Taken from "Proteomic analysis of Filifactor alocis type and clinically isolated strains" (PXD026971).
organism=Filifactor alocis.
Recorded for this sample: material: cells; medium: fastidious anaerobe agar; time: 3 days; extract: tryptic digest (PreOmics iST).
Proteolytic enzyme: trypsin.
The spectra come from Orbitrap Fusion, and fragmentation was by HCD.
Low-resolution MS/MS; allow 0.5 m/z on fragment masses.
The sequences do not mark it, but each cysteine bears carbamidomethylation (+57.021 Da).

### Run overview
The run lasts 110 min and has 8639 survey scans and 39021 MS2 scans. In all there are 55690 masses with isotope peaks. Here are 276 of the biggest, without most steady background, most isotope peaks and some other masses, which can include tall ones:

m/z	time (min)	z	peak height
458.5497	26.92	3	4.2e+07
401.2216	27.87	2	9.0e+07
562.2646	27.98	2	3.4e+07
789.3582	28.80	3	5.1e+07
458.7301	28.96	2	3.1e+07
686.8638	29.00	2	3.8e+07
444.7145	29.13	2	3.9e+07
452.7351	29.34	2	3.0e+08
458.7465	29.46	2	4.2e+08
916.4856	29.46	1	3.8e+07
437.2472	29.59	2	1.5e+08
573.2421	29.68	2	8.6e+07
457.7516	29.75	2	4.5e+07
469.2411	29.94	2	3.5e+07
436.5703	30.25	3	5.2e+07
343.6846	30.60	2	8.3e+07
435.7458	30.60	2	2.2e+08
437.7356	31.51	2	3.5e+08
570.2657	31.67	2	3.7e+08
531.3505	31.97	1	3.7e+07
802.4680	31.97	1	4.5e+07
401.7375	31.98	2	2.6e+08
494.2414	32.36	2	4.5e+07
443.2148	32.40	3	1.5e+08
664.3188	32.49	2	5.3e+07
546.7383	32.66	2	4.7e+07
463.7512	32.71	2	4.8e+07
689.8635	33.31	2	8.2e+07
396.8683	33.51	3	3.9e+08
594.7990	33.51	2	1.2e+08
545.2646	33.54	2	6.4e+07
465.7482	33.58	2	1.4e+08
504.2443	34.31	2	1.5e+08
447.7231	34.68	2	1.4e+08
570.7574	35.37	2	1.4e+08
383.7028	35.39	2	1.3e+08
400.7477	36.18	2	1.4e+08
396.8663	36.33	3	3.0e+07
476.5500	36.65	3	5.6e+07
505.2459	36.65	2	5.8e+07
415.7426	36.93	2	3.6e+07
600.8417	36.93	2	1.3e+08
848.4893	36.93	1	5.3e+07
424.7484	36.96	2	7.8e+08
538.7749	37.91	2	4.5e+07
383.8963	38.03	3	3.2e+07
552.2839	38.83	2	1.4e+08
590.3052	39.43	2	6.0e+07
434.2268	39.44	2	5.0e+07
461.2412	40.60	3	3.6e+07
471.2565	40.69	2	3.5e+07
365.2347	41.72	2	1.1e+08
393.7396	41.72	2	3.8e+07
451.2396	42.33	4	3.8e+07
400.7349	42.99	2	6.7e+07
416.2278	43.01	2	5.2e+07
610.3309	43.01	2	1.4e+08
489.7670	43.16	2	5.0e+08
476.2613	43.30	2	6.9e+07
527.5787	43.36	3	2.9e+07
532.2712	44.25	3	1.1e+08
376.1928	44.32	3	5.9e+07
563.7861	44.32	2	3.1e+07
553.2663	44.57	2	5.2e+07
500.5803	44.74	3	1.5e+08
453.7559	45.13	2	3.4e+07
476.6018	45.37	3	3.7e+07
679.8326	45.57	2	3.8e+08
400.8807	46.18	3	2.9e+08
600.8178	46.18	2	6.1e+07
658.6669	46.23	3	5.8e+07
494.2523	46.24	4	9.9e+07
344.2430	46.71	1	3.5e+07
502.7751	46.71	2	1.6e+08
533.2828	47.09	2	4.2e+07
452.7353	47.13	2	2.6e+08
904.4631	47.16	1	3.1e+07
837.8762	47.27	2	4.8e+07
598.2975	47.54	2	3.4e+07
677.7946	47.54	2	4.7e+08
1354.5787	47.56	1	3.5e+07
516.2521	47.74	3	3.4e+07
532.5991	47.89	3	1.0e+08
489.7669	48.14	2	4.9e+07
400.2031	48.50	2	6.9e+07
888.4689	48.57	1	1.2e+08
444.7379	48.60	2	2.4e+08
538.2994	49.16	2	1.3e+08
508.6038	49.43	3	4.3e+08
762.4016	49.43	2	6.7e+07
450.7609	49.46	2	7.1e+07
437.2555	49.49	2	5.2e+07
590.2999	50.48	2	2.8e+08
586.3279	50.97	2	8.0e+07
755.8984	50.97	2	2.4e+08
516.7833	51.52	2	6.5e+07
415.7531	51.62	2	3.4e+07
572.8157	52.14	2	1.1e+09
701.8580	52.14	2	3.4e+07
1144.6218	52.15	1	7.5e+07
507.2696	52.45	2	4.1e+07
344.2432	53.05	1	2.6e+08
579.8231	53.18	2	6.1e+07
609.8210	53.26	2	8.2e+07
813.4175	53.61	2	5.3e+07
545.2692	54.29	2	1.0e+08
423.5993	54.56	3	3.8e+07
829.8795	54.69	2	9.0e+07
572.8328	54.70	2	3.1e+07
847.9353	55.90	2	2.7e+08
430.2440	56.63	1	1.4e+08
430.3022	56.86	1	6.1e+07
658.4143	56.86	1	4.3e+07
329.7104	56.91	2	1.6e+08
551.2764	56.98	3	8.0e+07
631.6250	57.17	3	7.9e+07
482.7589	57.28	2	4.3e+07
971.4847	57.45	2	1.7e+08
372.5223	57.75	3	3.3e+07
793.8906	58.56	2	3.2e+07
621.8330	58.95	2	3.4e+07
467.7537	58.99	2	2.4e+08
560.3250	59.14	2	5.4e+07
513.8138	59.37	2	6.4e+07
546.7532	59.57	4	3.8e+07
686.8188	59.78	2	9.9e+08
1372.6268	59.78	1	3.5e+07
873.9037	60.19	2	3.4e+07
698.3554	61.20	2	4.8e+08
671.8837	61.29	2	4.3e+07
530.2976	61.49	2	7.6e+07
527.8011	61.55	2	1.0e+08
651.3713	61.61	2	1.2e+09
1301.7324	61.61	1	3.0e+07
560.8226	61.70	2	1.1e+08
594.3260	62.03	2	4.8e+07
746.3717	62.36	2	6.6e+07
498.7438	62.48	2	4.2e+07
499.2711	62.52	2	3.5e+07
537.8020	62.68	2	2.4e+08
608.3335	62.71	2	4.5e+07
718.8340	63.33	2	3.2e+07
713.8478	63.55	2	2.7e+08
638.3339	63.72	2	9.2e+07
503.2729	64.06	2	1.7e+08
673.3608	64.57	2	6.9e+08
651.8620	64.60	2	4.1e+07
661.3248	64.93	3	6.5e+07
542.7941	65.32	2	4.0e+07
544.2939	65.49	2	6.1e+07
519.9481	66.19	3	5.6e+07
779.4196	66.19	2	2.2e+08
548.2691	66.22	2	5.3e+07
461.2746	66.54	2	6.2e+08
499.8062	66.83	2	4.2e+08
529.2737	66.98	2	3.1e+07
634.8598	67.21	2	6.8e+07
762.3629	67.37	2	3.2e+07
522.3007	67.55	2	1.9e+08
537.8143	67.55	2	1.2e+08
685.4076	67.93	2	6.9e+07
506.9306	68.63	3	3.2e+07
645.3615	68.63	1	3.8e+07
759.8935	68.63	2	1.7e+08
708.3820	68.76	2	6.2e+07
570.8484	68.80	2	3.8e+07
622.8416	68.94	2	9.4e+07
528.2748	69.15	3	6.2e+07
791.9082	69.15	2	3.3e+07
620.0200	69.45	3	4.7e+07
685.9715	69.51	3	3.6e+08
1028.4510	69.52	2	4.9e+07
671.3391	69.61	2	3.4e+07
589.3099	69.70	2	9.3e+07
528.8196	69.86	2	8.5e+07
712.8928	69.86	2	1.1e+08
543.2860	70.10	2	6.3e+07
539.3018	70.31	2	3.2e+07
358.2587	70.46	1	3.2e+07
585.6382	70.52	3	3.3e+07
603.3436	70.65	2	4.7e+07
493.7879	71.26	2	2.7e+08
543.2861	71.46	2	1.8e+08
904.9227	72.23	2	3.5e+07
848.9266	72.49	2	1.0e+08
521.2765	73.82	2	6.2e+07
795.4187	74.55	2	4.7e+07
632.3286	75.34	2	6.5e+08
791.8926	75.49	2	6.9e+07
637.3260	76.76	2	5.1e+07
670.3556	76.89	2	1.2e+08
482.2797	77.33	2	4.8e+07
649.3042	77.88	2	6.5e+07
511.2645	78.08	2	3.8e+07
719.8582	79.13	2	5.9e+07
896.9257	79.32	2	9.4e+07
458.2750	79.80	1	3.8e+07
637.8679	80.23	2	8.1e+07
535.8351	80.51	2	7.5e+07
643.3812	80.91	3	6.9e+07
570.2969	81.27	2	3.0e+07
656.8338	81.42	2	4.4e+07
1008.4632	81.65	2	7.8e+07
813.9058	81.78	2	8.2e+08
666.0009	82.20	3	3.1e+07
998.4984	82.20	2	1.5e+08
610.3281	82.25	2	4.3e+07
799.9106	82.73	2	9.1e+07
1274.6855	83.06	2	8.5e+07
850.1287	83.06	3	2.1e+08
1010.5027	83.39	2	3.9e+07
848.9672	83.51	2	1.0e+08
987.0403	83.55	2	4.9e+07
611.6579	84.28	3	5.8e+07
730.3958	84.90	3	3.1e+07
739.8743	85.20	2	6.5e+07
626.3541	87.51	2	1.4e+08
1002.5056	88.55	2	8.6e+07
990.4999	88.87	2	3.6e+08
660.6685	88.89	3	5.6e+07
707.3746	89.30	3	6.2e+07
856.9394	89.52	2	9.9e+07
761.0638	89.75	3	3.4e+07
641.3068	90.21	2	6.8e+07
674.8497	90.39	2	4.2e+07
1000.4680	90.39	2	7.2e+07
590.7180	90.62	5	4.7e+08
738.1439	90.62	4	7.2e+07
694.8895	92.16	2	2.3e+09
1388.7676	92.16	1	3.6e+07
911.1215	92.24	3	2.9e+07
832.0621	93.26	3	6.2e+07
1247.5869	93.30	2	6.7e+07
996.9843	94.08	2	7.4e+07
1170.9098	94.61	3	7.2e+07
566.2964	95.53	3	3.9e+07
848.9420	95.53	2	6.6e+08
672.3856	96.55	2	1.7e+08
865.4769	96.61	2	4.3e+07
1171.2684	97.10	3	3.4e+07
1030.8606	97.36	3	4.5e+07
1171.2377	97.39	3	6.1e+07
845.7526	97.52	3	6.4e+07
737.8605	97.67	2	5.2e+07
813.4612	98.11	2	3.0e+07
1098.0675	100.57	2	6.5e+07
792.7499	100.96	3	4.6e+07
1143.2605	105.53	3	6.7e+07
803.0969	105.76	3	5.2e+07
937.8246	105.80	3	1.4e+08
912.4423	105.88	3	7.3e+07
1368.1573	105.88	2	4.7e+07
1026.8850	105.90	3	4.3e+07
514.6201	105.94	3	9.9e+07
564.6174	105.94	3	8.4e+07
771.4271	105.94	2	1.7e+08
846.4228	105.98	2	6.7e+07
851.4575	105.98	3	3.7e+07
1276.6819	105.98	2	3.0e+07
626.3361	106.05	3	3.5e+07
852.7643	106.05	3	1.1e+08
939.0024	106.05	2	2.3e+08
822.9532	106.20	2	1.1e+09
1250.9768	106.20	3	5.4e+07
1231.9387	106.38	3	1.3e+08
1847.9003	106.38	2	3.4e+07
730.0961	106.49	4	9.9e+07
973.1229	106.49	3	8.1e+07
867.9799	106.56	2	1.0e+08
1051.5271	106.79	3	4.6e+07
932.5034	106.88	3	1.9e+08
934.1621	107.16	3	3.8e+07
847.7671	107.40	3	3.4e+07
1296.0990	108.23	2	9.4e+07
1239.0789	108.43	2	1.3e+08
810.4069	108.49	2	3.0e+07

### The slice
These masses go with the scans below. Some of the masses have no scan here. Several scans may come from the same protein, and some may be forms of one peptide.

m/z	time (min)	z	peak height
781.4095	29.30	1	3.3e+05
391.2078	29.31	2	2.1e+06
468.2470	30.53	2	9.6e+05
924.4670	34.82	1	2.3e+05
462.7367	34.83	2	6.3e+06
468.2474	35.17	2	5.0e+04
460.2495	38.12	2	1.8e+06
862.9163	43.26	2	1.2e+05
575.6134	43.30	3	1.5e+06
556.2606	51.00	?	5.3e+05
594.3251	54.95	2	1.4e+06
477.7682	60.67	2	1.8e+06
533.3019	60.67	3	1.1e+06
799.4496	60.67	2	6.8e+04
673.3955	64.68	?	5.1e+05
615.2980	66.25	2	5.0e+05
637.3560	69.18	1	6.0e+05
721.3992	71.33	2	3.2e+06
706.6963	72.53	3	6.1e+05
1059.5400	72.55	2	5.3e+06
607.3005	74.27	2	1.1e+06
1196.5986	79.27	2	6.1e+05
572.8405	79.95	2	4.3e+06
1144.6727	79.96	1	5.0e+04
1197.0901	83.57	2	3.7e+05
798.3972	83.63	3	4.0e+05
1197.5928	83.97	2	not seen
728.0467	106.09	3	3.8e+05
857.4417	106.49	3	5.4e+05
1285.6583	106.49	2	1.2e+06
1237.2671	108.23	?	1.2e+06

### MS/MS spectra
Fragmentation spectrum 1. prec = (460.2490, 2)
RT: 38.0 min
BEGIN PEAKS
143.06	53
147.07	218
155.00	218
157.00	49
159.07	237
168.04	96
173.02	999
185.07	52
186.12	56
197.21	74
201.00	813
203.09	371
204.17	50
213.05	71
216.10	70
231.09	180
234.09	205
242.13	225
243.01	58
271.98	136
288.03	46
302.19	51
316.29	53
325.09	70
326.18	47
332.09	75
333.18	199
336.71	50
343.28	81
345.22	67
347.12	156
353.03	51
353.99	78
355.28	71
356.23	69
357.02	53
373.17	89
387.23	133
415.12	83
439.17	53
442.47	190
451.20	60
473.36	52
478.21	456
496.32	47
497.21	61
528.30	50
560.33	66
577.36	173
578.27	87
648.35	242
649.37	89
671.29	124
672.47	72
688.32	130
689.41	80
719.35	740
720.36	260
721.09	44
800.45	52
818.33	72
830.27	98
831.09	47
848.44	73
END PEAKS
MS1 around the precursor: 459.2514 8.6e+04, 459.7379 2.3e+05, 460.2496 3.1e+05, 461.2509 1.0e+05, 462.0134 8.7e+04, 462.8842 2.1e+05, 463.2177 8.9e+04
Candidates:
#1 AEAAVMLSK, 0.99
Protein: SLH domain-containing protein (HMPREF0389_01571, D6GTY1)
Fragment matches: 173.02: a2 | 201.00: b2 | 719.35: y7 | 478.21: y4 | 720.36: y7 isotope | 648.35: y6 | 147.07: y1 | 234.09: y2 | 577.36: y5 | 347.12: y3 | 271.98: b3 | 649.37: y6 isotope | 578.27: y5 isotope | 848.44: y8 | 325.09: b4-H2O | 216.10: y2-H2O | 560.33: y5-NH3 | 451.20: p-H2O++

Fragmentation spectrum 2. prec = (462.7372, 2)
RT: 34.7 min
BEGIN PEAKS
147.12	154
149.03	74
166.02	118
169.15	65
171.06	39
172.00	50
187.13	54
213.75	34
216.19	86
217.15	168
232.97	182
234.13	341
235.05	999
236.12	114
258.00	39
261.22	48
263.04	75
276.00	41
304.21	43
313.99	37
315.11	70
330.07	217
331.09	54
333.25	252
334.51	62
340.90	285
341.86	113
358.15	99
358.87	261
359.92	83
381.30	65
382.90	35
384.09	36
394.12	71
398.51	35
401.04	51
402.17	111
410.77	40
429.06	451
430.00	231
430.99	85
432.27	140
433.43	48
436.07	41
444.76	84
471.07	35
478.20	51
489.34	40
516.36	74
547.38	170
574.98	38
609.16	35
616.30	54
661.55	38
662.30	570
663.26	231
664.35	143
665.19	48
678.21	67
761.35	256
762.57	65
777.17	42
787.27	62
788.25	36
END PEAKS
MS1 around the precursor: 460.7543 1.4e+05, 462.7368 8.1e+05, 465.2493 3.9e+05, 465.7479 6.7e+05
Candidates:
#1 YVDDVVSK, 0.98
Protein: SLH domain-containing protein (HMPREF0389_01571, D6GTY1)
Fragment matches: 235.05: a2 | 662.30: y6 | 234.13: y2 | 761.35: y7 | 333.25: y3 | 663.26: y6 isotope | 547.38: y5 | 147.12: y1 | 432.27: y4 | 216.19: y2-H2O | 263.04: b2 | 433.43: y4 isotope

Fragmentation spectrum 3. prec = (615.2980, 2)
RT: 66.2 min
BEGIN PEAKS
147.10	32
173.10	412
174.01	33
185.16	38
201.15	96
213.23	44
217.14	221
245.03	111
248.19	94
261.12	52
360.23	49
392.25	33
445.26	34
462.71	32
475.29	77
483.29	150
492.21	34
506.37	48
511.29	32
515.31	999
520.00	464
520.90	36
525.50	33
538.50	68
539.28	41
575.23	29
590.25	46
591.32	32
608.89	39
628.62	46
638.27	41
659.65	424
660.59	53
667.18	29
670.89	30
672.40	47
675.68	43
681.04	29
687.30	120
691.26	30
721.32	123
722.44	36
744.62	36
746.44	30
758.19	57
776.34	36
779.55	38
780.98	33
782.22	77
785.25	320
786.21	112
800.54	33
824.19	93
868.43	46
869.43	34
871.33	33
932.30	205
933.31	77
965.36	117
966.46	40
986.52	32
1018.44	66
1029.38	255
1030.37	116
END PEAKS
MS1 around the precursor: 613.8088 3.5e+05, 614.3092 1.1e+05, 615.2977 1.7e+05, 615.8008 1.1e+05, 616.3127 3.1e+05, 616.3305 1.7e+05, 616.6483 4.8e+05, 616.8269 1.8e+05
Candidates:
#1 SIPFFM[+15.9949]NETK, 0.99
Protein: SLH domain-containing protein (HMPREF0389_01571, D6GTY1)
Fragment matches: 515.31: y8++ | 173.10: a2 | 785.25: y6 | 1029.38: y8 | 932.30: y7 | 721.32: b6-H2O | 965.36: b8-NH3 | 1030.37: y8 isotope | 786.21: y6 isotope | 201.15: b2 | 248.19: y2 | 933.31: y7 isotope | 638.27: y5 | 966.46: b8-NH3 isotope | 722.44: b6-H2O isotope | 445.26: b4 | 147.10: y1

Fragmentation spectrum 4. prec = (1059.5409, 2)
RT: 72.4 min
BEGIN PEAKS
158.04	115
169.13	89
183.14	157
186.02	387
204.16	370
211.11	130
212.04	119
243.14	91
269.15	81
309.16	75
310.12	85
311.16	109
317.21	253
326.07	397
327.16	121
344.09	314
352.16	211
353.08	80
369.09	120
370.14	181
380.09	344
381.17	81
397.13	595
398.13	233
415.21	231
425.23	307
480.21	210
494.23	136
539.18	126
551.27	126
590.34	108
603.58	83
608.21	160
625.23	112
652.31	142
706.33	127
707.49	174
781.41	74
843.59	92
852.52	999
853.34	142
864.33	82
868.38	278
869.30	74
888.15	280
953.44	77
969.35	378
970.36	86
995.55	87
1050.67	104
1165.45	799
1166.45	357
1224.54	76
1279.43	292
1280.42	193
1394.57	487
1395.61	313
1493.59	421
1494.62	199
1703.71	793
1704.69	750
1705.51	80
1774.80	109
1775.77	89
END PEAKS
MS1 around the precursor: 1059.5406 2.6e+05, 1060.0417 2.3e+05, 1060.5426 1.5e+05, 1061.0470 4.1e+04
Candidates:
#1 NAGTAPIVDNPVTSETAYIGK, 0.99
Protein: SLH domain-containing protein (HMPREF0389_01571, D6GTY1)
Fragment matches: 852.52: y16++ | 1165.45: y11 | 1703.71: y16 | 1704.69: y16 isotope | 397.13: b5-H2O | 1394.57: y13 | 1493.59: y14 | 326.07: b4-H2O | 186.02: b2 | 969.35: y9 | 204.16: y2 | 1166.45: y11 isotope | 344.09: b4 | 1395.61: y13 isotope | 1279.43: y12 | 888.15: y17++ | 868.38: y8 | 317.21: y3 | 415.21: b5 | 480.21: y4 | 1494.62: y14 isotope | 1280.42: y12 isotope | 707.49: b8-NH3 | 608.21: b7-NH3 | 652.31: y6 | 494.23: b6-H2O | 706.33: b8-H2O | 551.27: y5 | 158.04: a2 | 625.23: b7 | 1774.80: y17 | 1050.67: p-H2O++ | 843.59: y16-H2O++ | 243.14: b3 | 1775.77: y17 isotope | 169.13: b2-NH3 | 970.36: y9 isotope | 953.44: b10 | 869.30: y8 isotope | 781.41: y7

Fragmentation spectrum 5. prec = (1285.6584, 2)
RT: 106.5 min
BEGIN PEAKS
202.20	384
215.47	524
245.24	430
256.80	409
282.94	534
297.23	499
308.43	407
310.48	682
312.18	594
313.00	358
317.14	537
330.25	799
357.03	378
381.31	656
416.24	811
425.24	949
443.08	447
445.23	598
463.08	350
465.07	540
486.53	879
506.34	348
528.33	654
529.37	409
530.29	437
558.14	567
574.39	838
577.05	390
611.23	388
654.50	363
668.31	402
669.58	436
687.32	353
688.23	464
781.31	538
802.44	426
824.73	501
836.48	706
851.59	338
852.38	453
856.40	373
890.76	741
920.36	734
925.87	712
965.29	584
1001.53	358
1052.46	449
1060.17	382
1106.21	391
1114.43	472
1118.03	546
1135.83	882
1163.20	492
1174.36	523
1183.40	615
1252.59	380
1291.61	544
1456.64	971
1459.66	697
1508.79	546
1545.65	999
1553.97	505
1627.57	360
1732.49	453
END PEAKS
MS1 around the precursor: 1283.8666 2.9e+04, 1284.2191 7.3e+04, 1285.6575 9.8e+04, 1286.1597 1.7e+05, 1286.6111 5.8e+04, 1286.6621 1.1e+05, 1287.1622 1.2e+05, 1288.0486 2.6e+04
Candidates:
#1 IESIIMISNLFQESEINDIYAK, 0.90
Protein: SLH domain-containing protein (HMPREF0389_01571, D6GTY1)
Fragment matches: 1456.64: y12 | 425.24: b4-H2O | 330.25: b3 | 836.48: y7 | 381.31: y3 | 312.18: b3-H2O | 965.29: y8 | 1052.46: y9 | 443.08: b4 | 1001.53: b9 | 687.32: b6

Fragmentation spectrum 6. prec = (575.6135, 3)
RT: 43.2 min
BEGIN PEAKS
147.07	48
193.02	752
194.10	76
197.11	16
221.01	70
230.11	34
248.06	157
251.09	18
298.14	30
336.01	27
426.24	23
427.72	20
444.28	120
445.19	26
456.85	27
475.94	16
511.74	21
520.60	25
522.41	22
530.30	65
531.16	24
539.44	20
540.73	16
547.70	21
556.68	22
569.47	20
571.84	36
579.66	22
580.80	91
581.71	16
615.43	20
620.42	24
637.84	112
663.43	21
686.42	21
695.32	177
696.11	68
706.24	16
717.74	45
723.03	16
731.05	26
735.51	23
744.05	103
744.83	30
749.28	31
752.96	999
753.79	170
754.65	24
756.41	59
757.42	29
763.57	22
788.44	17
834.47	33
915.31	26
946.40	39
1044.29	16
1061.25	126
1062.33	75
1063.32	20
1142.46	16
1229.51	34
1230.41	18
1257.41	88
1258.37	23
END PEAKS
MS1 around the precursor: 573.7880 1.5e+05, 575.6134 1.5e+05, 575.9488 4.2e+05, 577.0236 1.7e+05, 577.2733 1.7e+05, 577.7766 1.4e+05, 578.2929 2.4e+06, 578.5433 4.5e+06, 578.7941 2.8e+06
Candidates:
#1 GYDDNTFRPSQPVTK, 0.99
Protein: SLH domain-containing protein (HMPREF0389_01571, D6GTY1)
Fragment matches: 752.96: y13++ | 193.02: a2 | 695.32: y12++ | 248.06: y2 | 444.28: y4 | 637.84: y11++ | 744.05: y13-H2O++ | 580.80: y10++ | 221.01: b2 | 530.30: y9++ | 756.41: y7 | 147.07: y1 | 571.84: y10-H2O++ | 230.11: y2-H2O | 834.47: y14++ | 757.42: y7 isotope | 336.01: b3 | 456.85: y8++ | 445.19: y4 isotope | 426.24: y4-H2O | 686.42: y12-H2O++

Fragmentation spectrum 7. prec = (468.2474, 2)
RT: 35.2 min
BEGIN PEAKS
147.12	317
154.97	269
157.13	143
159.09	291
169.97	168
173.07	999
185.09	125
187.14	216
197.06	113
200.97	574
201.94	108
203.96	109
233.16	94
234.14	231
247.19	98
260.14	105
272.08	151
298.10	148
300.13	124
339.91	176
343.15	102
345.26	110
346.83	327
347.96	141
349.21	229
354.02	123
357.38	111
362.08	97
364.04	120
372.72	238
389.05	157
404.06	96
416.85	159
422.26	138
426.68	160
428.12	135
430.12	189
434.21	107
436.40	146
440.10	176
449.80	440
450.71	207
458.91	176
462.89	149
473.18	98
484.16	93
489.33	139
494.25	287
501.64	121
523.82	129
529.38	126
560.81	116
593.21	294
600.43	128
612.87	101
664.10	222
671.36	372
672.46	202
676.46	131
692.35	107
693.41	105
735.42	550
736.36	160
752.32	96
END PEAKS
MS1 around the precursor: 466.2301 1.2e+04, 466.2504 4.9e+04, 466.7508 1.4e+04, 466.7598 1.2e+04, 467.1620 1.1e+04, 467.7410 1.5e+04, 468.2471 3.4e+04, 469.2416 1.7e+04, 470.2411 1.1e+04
Relative to scan 1, this peptide measures about 16.00 Da heavier. The peaks in common include scan 1's b2, b3, y1 and y2. Shifted by that mass: that scan's y4 to 494.25, y5 to 593.21, y7 to 735.42.
Candidates:
#1 AEAAVM[+15.9949]LSK, 0.99
Protein: SLH domain-containing protein (HMPREF0389_01571, D6GTY1)
Fragment matches: 173.07: a2 | 200.97: b2 | 735.42: y7 | 147.12: y1 | 593.21: y5 | 494.25: y4 | 234.14: y2 | 736.36: y7 isotope | 272.08: b3 | 343.15: b4

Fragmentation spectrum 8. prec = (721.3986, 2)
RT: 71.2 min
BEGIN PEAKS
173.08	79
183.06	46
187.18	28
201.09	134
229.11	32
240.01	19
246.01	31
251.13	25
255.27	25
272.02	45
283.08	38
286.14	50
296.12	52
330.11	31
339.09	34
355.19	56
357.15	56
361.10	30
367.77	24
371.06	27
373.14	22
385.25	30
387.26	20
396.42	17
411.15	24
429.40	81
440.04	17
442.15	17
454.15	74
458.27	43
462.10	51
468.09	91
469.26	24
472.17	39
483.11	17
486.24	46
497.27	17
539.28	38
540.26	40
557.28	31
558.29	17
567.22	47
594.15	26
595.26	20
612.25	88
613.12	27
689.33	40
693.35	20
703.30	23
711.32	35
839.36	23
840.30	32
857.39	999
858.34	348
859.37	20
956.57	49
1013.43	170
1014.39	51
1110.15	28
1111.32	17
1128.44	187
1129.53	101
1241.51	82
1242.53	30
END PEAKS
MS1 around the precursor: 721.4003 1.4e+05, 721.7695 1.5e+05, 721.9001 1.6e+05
Candidates:
#1 VTIDGVPANLTDVK, 0.99
Protein: SLH domain-containing protein (HMPREF0389_01571, D6GTY1)
Fragment matches: 857.39: y8 | 858.34: y8 isotope | 1128.44: y11 | 1013.43: y10 | 201.09: b2 | 1129.53: y11 isotope | 468.09: b5-H2O | 612.25: y12-H2O++ | 1241.51: y12 | 429.40: y8++ or b4 | 173.08: a2 | 296.12: b3-H2O | 462.10: y4 | 1014.39: y10 isotope | 286.14: a3 | 956.57: y9 | 567.22: b6-H2O | 183.06: b2-H2O | 486.24: b5 | 458.27: a5 | 689.33: y6 | 840.30: y8-NH3 | 229.11: y2-NH3 | 246.01: y2 | 361.10: y3 | 1242.53: y12 isotope | 411.15: b4-H2O | 469.26: b5-H2O isotope

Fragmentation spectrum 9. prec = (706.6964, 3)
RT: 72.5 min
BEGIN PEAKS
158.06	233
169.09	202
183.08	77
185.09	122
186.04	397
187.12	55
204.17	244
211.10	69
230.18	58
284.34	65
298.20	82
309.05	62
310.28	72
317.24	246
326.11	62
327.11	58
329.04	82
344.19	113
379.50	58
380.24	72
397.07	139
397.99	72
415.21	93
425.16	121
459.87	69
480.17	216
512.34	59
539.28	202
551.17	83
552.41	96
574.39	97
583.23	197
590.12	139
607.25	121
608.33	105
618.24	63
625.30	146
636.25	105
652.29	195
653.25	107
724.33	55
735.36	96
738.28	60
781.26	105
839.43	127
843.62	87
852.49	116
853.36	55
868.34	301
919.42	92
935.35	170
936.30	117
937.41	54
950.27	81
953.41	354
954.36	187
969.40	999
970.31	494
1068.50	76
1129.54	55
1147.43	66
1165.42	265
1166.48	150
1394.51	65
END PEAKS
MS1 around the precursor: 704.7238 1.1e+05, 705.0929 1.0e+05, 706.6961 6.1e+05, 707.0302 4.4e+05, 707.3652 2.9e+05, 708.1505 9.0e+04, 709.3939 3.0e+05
Same neutral mass as scan 4, at another charge and at about the same time. The peaks in common include scan 4's y5, y6, y7, y8, y9, y11, y13 and y16++.
Candidates:
#1 NAGTAPIVDNPVTSETAYIGK, 0.99
Protein: SLH domain-containing protein (HMPREF0389_01571, D6GTY1)
Fragment matches: 969.40: y9 | 970.31: y9 isotope | 186.04: b2 | 953.41: b10 | 868.34: y8 | 1165.42: y11 | 317.24: y3 | 204.17: y2 | 158.06: a2 | 480.17: y4 | 169.09: b2-NH3 | 583.23: y11++ | 652.29: y6 | 954.36: b10 isotope | 935.35: b10-H2O | 1166.48: y11 isotope | 625.30: b7 | 397.07: b5-H2O | 839.43: b9 | 607.25: b7-H2O | 936.30: b10-H2O isotope | 852.49: y16++ | 344.19: b4 | 653.25: y6 isotope | 781.26: y7 | 574.39: y11-H2O++ | 415.21: b5 | 843.62: y16-H2O++ | 551.17: y5 | 1068.50: y10 | 1394.51: y13 | 326.11: b4-H2O | 738.28: y14-H2O++ | 512.34: b6 | 724.33: b8

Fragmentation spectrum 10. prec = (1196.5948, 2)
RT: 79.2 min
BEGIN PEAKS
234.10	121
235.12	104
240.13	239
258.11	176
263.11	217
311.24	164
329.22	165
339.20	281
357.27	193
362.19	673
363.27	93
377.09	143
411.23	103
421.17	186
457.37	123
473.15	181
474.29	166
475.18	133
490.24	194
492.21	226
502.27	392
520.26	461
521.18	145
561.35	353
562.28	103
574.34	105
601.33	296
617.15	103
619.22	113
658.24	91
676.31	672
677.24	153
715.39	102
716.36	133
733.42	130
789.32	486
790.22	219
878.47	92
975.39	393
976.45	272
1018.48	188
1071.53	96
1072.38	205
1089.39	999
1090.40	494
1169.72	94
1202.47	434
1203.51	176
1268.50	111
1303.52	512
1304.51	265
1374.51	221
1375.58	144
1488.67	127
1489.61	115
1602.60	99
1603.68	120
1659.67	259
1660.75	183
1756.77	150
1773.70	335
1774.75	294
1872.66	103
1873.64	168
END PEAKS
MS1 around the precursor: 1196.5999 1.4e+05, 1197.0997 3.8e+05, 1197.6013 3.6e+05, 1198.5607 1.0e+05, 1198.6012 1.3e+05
Candidates:
#1 VGTVYVNGNNATINWLDAQGASK, 0.99
Protein: SLH domain-containing protein (HMPREF0389_01571, D6GTY1)
Fragment matches: 1089.39: y10 or b11 | 362.19: y4 | 676.31: y7 | 1303.52: y12 | 789.32: y8 | 520.26: b5 | 1202.47: y11 | 975.39: y9 | 502.27: b5-H2O | 561.35: y6 | 1773.70: y17 | 1774.75: y17 isotope | 339.20: b4-H2O | 976.45: y9 isotope | 1304.51: y12 isotope | 1659.67: y16 | 240.13: b3-H2O | 492.21: a5 | 1374.51: y13 | 1072.38: b11-NH3 or y10-NH3 | 490.24: y5 | 1018.48: b10 or y19++ | 1660.75: y16 isotope | 473.15: y5-NH3 | 258.11: b3 | 1203.51: y11 isotope | 677.24: y7 isotope | 1756.77: y17-NH3 | 521.18: b5 isotope | 1375.58: y13 isotope | 716.36: b7-NH3 | 1488.67: y14 | 234.10: y2 | 1603.68: b15 | 1489.61: y14 isotope | 619.22: b6 | 562.28: y6 isotope | 1872.66: y18 | 715.39: b7-H2O | 1602.60: y15 | 363.27: y4 isotope | 878.47: y17-H2O++ | 658.24: y7-H2O

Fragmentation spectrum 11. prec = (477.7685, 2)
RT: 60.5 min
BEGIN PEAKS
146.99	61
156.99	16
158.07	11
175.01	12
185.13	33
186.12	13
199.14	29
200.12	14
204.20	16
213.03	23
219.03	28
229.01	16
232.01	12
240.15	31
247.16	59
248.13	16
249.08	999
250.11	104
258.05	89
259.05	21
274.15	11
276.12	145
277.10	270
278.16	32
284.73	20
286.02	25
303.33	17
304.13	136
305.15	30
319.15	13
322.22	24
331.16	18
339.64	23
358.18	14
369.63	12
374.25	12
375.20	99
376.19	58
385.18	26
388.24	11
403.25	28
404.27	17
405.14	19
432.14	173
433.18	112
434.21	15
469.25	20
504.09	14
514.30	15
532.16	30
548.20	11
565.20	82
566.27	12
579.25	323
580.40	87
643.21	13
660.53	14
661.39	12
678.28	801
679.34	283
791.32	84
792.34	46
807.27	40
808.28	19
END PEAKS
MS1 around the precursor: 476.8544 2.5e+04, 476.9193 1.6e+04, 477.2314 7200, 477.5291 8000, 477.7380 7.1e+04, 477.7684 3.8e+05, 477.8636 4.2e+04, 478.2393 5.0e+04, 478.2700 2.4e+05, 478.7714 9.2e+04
Candidates:
#1 YIVFGVEK, 0.99
Protein: SLH domain-containing protein (HMPREF0389_01571, D6GTY1)
Fragment matches: 249.08: a2 | 678.28: y6 | 579.25: y5 | 679.34: b6 | 277.10: b2 | 432.14: y4 | 276.12: y2 | 375.20: y3 | 258.05: y2-H2O | 580.40: y5 isotope | 791.32: y7 | 146.99: y1 | 376.19: b3 | 792.34: y7 isotope | 339.64: y6++

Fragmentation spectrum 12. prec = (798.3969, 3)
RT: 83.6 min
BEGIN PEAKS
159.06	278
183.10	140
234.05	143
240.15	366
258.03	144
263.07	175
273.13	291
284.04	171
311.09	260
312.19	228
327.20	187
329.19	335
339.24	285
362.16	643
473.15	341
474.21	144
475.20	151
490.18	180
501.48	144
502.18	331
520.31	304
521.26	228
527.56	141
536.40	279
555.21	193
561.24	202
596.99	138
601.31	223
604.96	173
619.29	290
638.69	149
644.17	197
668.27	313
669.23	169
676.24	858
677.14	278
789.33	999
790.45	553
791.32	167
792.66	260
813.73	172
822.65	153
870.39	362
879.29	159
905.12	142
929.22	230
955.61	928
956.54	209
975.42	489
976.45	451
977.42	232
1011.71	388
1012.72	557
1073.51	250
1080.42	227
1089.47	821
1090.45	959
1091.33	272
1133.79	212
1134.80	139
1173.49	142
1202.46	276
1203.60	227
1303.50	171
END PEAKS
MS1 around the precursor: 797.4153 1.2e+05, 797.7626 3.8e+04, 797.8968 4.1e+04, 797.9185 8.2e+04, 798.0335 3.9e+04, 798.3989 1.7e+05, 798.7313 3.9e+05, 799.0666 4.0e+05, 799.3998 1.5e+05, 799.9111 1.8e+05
Relative to scan 10, the neutral mass is about 0.99 Da heavier. Shared peaks include scan 10's y4, y5, y6, y7, y8, y9, y11 and y12.
Candidates:
#1 VGTVYVN[+0.9840]GNNATINWLDAQGASK, 0.60
#2 VGTVYVNGNNATIN[+0.9840]WLDAQGASK, 0.15
#3 VGTVYVNGN[+0.9840]NATINWLDAQGASK, 0.10
#4 other, 0.15
Protein: SLH domain-containing protein (HMPREF0389_01571, D6GTY1)
Fragment matches, taking the likeliest candidate: 789.33: y8 | 1090.45: b11 | 676.24: y7 | 1089.47: y10 | 362.16: y4 | 790.45: y8 isotope | 975.42: y9 | 240.15: b3-H2O | 473.15: y5-NH3 | 329.19: a4 | 502.18: b5-H2O | 520.31: b5 | 619.29: b6 | 677.14: y7 isotope | 159.06: immonium W | 1202.46: y11 | 1091.33: b11 isotope | 792.66: p-H2O+++ | 1203.60: y11 isotope | 1080.42: b21++ | 601.31: b6-H2O | 561.24: y6 | 490.18: y5 | 1303.50: y12 | 474.21: y5-NH3 isotope | 258.03: b3 | 234.05: y2 | 1173.49: b12-H2O

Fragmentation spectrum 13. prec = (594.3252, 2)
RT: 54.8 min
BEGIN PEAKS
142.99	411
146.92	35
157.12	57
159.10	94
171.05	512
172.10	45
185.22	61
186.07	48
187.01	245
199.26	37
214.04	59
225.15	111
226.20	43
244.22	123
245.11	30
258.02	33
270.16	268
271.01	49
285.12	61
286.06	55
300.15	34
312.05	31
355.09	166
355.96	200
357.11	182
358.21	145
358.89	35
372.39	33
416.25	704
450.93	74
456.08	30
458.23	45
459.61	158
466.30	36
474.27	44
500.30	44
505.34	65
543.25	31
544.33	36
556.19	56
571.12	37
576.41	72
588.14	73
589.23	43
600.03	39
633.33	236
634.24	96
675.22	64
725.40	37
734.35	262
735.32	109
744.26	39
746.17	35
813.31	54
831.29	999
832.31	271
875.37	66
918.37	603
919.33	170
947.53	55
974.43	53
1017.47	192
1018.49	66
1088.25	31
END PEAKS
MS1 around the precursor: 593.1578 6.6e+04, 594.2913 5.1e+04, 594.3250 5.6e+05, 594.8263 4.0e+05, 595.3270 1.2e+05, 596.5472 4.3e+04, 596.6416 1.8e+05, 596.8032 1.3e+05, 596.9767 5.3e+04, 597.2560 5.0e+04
Candidates:
#1 GIVSPTGAFNPK, 0.99
Protein: SLH domain-containing protein (HMPREF0389_01571, D6GTY1)
Fragment matches: 831.29: y8 | 416.25: y8++ | 918.37: y9 | 171.05: b2 | 142.99: a2 | 832.31: y8 isotope | 270.16: b3 | 734.35: y7 | 633.33: y6 | 1017.47: y10 | 919.33: y9 isotope | 459.61: y9++ | 358.21: y3 | 244.22: y2 | 735.32: y7 isotope | 634.24: y6 isotope | 576.41: y5 | 1018.49: y10 isotope | 505.34: y4

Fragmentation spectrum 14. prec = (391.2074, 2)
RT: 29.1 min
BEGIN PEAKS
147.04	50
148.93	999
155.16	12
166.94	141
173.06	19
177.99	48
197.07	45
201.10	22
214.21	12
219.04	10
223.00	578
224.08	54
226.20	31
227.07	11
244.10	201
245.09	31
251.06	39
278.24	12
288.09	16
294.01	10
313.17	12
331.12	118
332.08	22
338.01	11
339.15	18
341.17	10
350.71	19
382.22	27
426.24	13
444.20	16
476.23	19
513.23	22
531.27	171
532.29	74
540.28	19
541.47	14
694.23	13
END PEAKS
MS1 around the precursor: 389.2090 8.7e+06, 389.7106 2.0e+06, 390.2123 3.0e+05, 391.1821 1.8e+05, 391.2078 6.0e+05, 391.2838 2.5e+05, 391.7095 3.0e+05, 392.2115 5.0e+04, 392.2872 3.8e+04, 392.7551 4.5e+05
Candidates:
#1 SYSISPK, 0.95
Protein: SLH domain-containing protein (HMPREF0389_01571, D6GTY1)
Fragment matches: 223.00: a2 | 244.10: y2 | 531.27: y5 | 331.12: y3 | 532.29: y5 isotope | 147.04: y1 | 251.06: b2 | 382.22: p-H2O++ | 513.23: y5-H2O

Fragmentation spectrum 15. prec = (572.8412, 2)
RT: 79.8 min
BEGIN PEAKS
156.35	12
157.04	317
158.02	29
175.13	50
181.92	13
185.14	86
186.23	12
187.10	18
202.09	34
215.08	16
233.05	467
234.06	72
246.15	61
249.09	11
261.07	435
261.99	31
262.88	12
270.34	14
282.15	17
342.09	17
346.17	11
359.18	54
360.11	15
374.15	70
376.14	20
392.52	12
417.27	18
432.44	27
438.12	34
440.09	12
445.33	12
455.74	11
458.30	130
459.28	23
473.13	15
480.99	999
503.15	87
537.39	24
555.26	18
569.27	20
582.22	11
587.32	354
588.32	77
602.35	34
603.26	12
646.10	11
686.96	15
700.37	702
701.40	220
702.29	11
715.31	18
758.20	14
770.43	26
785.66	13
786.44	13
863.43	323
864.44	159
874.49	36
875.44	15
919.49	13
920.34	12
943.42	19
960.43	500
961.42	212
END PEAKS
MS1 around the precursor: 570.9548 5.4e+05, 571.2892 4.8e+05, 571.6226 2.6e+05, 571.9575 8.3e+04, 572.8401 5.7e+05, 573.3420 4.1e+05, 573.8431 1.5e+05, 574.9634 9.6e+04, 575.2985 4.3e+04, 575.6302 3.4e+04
Candidates:
#1 ALPYIEVLAR, 0.99
Protein: SLH domain-containing protein (HMPREF0389_01571, D6GTY1)
Fragment matches: 480.99: y8++ | 700.37: y6 | 960.43: y8 | 587.32: y5 | 863.43: y7 | 157.04: a2 or y1-H2O | 701.40: y6 isotope | 961.42: y8 isotope | 864.44: y7 isotope | 458.30: y4 | 185.14: b2 | 588.32: y5 isotope | 246.15: y2 | 359.18: y3 | 175.13: y1 | 432.44: y7++ | 537.39: y9++ | 459.28: y4 isotope | 569.27: y5-H2O | 360.11: y3 isotope

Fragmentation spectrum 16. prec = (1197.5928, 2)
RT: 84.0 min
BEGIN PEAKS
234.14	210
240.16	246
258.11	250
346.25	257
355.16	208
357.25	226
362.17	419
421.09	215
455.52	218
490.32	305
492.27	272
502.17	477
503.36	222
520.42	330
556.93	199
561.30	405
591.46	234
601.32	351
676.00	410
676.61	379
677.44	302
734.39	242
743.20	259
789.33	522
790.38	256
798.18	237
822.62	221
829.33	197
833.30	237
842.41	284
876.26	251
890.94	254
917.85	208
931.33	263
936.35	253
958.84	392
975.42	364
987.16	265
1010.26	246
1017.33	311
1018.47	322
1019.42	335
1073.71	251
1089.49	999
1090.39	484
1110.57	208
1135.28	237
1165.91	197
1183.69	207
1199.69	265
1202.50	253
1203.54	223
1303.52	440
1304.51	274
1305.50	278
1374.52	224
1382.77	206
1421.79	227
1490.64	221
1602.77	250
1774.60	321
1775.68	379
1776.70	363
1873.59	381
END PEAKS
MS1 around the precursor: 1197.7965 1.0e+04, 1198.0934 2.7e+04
Candidates:
#1 VGTVYVN[+0.9840]GNNATINWLDAQGASK isolated at M+1, 0.80
#2 other, 0.20
Protein: SLH domain-containing protein (HMPREF0389_01571, D6GTY1), if the peptide is right
Fragment matches: 1089.49: y10 | 789.33: y8 | 502.17: b5-H2O | 1303.52: y12 | 362.17: y4 | 676.00: y7 | 561.30: y6 | 1873.59: y18 | 1775.68: y17 isotope | 975.42: y9 | 601.32: b6-H2O | 1019.42: b10 | 520.42: b5 | 1774.60: y17 | 490.32: y5 | 492.27: a5 | 790.38: y8 isotope | 1202.50: y11 | 1602.77: y15 | 258.11: b3 | 240.16: b3-H2O | 734.39: b7 | 591.46: a6 | 357.25: b4 | 1374.52: y13 | 1203.54: y11 isotope | 234.14: y2

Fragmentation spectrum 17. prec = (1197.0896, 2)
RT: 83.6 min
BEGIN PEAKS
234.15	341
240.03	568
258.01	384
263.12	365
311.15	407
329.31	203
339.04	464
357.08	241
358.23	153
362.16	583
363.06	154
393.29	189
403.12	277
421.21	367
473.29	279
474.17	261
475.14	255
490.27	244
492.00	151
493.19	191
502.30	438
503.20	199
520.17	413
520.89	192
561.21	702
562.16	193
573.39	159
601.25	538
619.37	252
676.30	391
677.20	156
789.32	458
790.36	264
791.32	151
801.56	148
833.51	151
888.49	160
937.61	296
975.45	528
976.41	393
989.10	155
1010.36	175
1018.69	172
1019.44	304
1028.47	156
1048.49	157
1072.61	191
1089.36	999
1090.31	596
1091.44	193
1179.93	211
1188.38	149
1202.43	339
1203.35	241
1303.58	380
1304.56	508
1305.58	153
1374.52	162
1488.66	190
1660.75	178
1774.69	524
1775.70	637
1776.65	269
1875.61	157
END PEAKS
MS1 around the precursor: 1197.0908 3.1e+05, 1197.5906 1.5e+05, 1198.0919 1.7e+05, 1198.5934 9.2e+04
Candidates:
#1 VGTVYVN[+0.9840]GNNATINWLDAQGASK, 0.45
#2 VGTVYVNGN[+0.9840]NATINWLDAQGASK, 0.40
#3 VGTVYVNGNN[+0.9840]ATINWLDAQGASK, 0.10
Protein: SLH domain-containing protein (HMPREF0389_01571, D6GTY1)
Fragment matches, taking the likeliest candidate: 1089.36: y10 | 561.21: y6 | 1775.70: y17 isotope | 1090.31: y10 isotope | 362.16: y4 | 240.03: b3-H2O | 601.25: b6-H2O | 975.45: y9 | 1774.69: y17 | 1304.56: b13 | 339.04: b4-H2O | 789.32: y8 | 520.17: b5 | 976.41: y9 isotope | 676.30: y7 | 258.01: b3 | 1303.58: y12 | 234.15: y2 | 1202.43: y11 | 1019.44: b10 | 937.61: y18++ | 790.36: y8 isotope | 619.37: b6 | 490.27: y5 | 357.08: b4 | 1203.35: y11 isotope | 562.16: y6 isotope | 1488.66: y14 | 1374.52: y13 | 677.20: y7 isotope | 363.06: y4 isotope | 1305.58: b13 isotope | 791.32: b8

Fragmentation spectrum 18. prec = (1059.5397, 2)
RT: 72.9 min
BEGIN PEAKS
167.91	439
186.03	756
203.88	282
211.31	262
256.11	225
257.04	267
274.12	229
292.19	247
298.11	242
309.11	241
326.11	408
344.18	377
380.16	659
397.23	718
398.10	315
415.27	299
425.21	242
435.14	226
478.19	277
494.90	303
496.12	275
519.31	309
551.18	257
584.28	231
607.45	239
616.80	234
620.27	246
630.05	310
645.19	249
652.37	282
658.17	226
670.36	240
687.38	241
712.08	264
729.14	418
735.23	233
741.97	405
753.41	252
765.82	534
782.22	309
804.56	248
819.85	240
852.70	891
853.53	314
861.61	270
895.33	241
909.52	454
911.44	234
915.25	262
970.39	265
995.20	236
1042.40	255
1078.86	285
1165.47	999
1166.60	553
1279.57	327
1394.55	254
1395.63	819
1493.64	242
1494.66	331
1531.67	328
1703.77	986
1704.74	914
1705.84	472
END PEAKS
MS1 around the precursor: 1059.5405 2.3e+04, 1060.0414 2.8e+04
The same precursor as scan 4 and at about the same time. Shared peaks include that scan's y5, y6, y11, y12, y13, y14, y16 and y16++.
Candidates:
#1 NAGTAPIVDNPVTSETAYIGK, 0.99
Protein: SLH domain-containing protein (HMPREF0389_01571, D6GTY1)
Fragment matches: 1165.47: y11 | 1703.77: y16 | 1704.74: y16 isotope | 852.70: y16++ | 186.03: b2 | 1166.60: y11 isotope | 326.11: b4-H2O | 344.18: b4 | 1279.57: y12 | 415.27: b5 | 652.37: y6 | 551.18: y5 | 1394.55: y13 | 1493.64: y14

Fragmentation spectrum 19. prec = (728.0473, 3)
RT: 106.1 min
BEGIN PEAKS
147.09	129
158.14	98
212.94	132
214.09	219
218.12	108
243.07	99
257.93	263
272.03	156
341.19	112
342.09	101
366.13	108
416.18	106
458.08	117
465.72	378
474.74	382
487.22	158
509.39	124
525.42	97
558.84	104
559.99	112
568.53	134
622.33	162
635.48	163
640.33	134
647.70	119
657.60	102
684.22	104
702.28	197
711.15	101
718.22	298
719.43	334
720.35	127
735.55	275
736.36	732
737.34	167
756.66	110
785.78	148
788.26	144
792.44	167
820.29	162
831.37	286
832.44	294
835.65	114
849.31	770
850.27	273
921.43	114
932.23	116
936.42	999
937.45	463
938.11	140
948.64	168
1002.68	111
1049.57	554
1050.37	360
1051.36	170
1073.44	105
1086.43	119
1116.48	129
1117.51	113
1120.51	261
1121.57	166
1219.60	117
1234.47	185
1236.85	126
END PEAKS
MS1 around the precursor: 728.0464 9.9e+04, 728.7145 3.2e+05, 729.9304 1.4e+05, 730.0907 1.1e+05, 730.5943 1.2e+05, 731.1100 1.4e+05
Candidates:
#1 QEFSMLLVNALSLNQEFAK, 0.99
Protein: SLH domain-containing protein (HMPREF0389_01571, D6GTY1)
Fragment matches: 936.42: y8 | 849.31: y7 or b7 | 736.36: y6 or b6 | 1049.57: y9 | 937.45: y8 isotope | 474.74: b8++ | 718.22: b6-H2O or y6-H2O | 832.44: y7-NH3 or b7-NH3 | 831.37: b7-H2O or y7-H2O | 257.93: b2 | 1120.51: y10 | 1234.47: y11 | 1121.57: y10 isotope | 622.33: y5 | 147.09: y1 | 218.12: y2 | 525.42: y9++

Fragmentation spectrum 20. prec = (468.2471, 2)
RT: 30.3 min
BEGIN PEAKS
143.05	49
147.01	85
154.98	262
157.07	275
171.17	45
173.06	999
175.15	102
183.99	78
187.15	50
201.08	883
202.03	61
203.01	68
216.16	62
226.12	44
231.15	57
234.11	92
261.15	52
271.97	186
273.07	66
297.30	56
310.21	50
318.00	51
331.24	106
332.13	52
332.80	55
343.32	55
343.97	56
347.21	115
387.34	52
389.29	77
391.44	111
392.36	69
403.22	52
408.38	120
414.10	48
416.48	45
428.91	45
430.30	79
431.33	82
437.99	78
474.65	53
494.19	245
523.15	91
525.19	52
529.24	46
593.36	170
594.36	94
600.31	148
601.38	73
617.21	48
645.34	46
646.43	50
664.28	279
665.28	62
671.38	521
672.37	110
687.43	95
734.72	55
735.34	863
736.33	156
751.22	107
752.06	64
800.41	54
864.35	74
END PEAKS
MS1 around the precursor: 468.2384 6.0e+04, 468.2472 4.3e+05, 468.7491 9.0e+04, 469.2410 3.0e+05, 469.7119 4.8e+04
The same precursor as scan 7, but 5 min earlier. Recurring here: that scan's b2, b3, y1, y2, y4, y5 and y7.
Candidates:
#1 AEAAVM[+15.9949]LSK, 0.99
Protein: SLH domain-containing protein (HMPREF0389_01571, D6GTY1)
Fragment matches: 173.06: a2 | 201.08: b2 | 735.34: y7 | 664.28: y6 | 494.19: y4 | 271.97: b3 | 593.36: y5 | 736.33: y7 isotope | 347.21: y3 | 234.11: y2 | 147.01: y1 | 864.35: y8 | 216.16: y2-H2O | 665.28: y6 isotope

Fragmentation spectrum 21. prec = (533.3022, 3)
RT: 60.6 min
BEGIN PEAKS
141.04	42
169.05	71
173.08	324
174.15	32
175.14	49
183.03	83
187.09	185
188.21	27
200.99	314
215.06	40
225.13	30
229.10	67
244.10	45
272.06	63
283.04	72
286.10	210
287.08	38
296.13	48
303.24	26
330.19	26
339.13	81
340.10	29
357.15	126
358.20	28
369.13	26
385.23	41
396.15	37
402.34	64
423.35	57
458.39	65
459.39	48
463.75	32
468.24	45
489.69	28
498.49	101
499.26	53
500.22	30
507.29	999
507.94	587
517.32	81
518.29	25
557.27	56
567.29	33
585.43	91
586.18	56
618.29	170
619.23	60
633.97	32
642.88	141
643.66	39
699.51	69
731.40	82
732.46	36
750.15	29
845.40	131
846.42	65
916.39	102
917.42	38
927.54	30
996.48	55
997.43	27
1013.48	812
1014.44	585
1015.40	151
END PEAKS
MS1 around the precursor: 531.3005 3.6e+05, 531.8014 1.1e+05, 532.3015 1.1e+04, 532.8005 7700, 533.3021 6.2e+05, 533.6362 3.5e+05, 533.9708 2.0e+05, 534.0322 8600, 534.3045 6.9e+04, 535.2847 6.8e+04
Compared with scan 8, this peptide measures about 156.10 Da heavier. Shared peaks include scan 8's b2. Moved by the same mass: that scan's y2 to 402.34 (y3 here), y3 to 517.32 (y4 here), y4 to 618.29 (y5 here), y6 to 845.40 (y7 here), y8 to 1013.48 (y9 here).
Candidates:
#1 VTIDGVPANLTDVKR, 0.99
Protein: SLH domain-containing protein (HMPREF0389_01571, D6GTY1)
Fragment matches: 507.29: y9++ | 1013.48: y9 | 1014.44: y9 isotope | 173.08: a2 | 200.99: b2 | 286.10: y2-NH3 or a3 | 618.29: y5 | 642.88: y12++ | 845.40: y7 | 916.39: y8 | 498.49: y9-H2O++ | 585.43: y11++ | 183.03: b2-H2O | 731.40: y6 | 517.32: y4 | 699.51: y13++ | 846.42: y7 isotope | 402.34: y3 | 619.23: y5 isotope | 996.48: y9-NH3 | 175.14: y1 | 296.13: b3-H2O | 468.24: b5-H2O | 385.23: y3-NH3 | 917.42: y8 isotope | 732.46: y6 isotope | 567.29: b6-H2O | 997.43: y9-NH3 isotope | 303.24: y2 | 518.29: y4 isotope

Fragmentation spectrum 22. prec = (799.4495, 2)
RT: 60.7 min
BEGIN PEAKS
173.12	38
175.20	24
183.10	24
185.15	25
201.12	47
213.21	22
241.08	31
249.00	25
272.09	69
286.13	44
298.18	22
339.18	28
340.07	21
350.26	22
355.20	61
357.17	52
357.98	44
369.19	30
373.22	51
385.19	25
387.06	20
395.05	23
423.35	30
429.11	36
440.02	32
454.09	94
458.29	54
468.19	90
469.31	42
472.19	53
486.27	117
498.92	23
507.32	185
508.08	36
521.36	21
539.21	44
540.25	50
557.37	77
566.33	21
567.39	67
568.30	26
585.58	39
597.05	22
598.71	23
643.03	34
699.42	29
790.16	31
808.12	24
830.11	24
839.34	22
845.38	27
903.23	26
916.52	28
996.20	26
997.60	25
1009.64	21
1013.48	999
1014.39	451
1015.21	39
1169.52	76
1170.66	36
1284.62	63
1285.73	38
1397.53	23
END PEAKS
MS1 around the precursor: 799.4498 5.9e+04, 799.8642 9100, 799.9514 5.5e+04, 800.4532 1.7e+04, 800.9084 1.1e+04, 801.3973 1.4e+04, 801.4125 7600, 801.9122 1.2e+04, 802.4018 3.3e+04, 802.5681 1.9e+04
The same neutral mass as scan 21, at another charge and at about the same time. The peaks in common include scan 21's b2, y1, y7, y8, y9, y9++ and y13++.
Candidates:
#1 VTIDGVPANLTDVKR, 0.99
Protein: SLH domain-containing protein (HMPREF0389_01571, D6GTY1)
Fragment matches: 1013.48: y9 | 1014.39: y9 isotope | 507.32: y9++ | 486.27: b5 | 468.19: b5-H2O | 557.37: a6 | 1169.52: y11 | 567.39: b6-H2O | 1284.62: y12 | 458.29: a5 | 201.12: b2 | 173.12: a2 | 1285.73: y12 isotope | 1170.66: y11 isotope | 429.11: b4 | 423.35: y7++ | 699.42: y13++ | 916.52: y8 | 845.38: y7 | 568.30: b6-H2O isotope | 385.19: y3-NH3 | 183.10: b2-H2O | 175.20: y1

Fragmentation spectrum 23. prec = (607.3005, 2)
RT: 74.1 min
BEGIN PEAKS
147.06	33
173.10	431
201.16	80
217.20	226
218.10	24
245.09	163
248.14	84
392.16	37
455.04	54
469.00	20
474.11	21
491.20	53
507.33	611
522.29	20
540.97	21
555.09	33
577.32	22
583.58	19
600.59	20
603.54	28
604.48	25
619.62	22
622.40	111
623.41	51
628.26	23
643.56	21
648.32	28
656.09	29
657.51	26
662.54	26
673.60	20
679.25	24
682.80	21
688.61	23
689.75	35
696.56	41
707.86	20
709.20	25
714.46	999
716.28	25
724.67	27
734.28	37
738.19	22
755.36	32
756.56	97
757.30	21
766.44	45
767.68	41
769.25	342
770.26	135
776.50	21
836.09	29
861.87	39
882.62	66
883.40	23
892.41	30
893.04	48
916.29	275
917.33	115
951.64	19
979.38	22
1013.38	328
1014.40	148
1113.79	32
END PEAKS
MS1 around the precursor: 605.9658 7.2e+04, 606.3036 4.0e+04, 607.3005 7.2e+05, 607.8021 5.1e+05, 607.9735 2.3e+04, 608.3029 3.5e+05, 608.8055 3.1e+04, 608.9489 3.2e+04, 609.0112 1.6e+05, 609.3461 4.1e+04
Compared with scan 3, the neutral mass is about 15.99 Da lighter. Recurring here: scan 3's b2, y1 and y2. Shifted by that mass, divided by the ion's charge: that scan's y5 to 622.40, y6 to 769.25, y7 to 916.29, y8 to 1013.38, y8++ to 507.33.
Candidates:
#1 SIPFFMNETK, 0.99
Protein: SLH domain-containing protein (HMPREF0389_01571, D6GTY1)
Fragment matches: 507.33: y8++ | 173.10: a2 | 769.25: y6 | 1013.38: y8 | 916.29: y7 | 1014.40: y8 isotope | 770.26: y6 isotope | 917.33: y7 isotope | 622.40: y5 | 248.14: y2 | 201.16: b2 | 491.20: y4 | 623.41: y5 isotope | 147.06: y1 | 474.11: y4-NH3

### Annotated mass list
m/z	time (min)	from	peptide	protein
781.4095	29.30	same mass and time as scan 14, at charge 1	SYSISPK	SLH domain-containing protein (D6GTY1)
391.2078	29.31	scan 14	SYSISPK	SLH domain-containing protein (D6GTY1)
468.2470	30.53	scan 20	AEAAVM[+15.9949]LSK	SLH domain-containing protein (D6GTY1)
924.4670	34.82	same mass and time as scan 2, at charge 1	YVDDVVSK	SLH domain-containing protein (D6GTY1)
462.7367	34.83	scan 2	YVDDVVSK	SLH domain-containing protein (D6GTY1)
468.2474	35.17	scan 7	AEAAVM[+15.9949]LSK	SLH domain-containing protein (D6GTY1)
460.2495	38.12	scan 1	AEAAVMLSK	SLH domain-containing protein (D6GTY1)
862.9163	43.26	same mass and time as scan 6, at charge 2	GYDDNTFRPSQPVTK	SLH domain-containing protein (D6GTY1)
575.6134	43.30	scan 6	GYDDNTFRPSQPVTK	SLH domain-containing protein (D6GTY1)
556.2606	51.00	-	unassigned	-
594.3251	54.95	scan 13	GIVSPTGAFNPK	SLH domain-containing protein (D6GTY1)
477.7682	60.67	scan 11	YIVFGVEK	SLH domain-containing protein (D6GTY1)
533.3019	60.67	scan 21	VTIDGVPANLTDVKR	SLH domain-containing protein (D6GTY1)
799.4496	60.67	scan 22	VTIDGVPANLTDVKR	SLH domain-containing protein (D6GTY1)
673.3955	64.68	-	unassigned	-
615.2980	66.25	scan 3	SIPFFM[+15.9949]NETK	SLH domain-containing protein (D6GTY1)
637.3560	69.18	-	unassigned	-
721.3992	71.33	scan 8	VTIDGVPANLTDVK	SLH domain-containing protein (D6GTY1)
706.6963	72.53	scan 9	NAGTAPIVDNPVTSETAYIGK	SLH domain-containing protein (D6GTY1)
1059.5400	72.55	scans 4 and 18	NAGTAPIVDNPVTSETAYIGK	SLH domain-containing protein (D6GTY1)
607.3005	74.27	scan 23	SIPFFMNETK	SLH domain-containing protein (D6GTY1)
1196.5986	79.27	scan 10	VGTVYVNGNNATINWLDAQGASK	SLH domain-containing protein (D6GTY1)
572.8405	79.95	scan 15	ALPYIEVLAR	SLH domain-containing protein (D6GTY1)
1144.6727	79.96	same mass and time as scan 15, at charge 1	ALPYIEVLAR	SLH domain-containing protein (D6GTY1)
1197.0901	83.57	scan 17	VGTVYVN[+0.9840]GNNATINWLDAQGASK (site uncertain)	SLH domain-containing protein (D6GTY1)
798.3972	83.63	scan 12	VGTVYVN[+0.9840]GNNATINWLDAQGASK (site uncertain)	SLH domain-containing protein (D6GTY1)
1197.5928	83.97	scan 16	VGTVYVN[+0.9840]GNNATINWLDAQGASK isolated at M+1 (uncertain)	SLH domain-containing protein (D6GTY1), if the peptide is right
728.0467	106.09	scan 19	QEFSMLLVNALSLNQEFAK	SLH domain-containing protein (D6GTY1)
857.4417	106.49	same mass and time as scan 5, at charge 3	IESIIMISNLFQESEINDIYAK	SLH domain-containing protein (D6GTY1)
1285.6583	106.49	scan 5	IESIIMISNLFQESEINDIYAK	SLH domain-containing protein (D6GTY1)
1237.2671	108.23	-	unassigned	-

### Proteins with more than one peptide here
- Scans 1, 2, 3, 4, 5, 6, 7, 8, 9, 10, 11, 12, 13, 14, 15, 17, 18, 19, 20, 21, 22 and 23: 14 peptides of SLH domain-containing protein (HMPREF0389_01571, D6GTY1). These scans cover residues 38-45, 50-86, 107-114, 121-130, 141-159, 175-184, 186-197, 203-218, 221-264 and 275-289 of its 615 residues. Scan 16 may belong here too.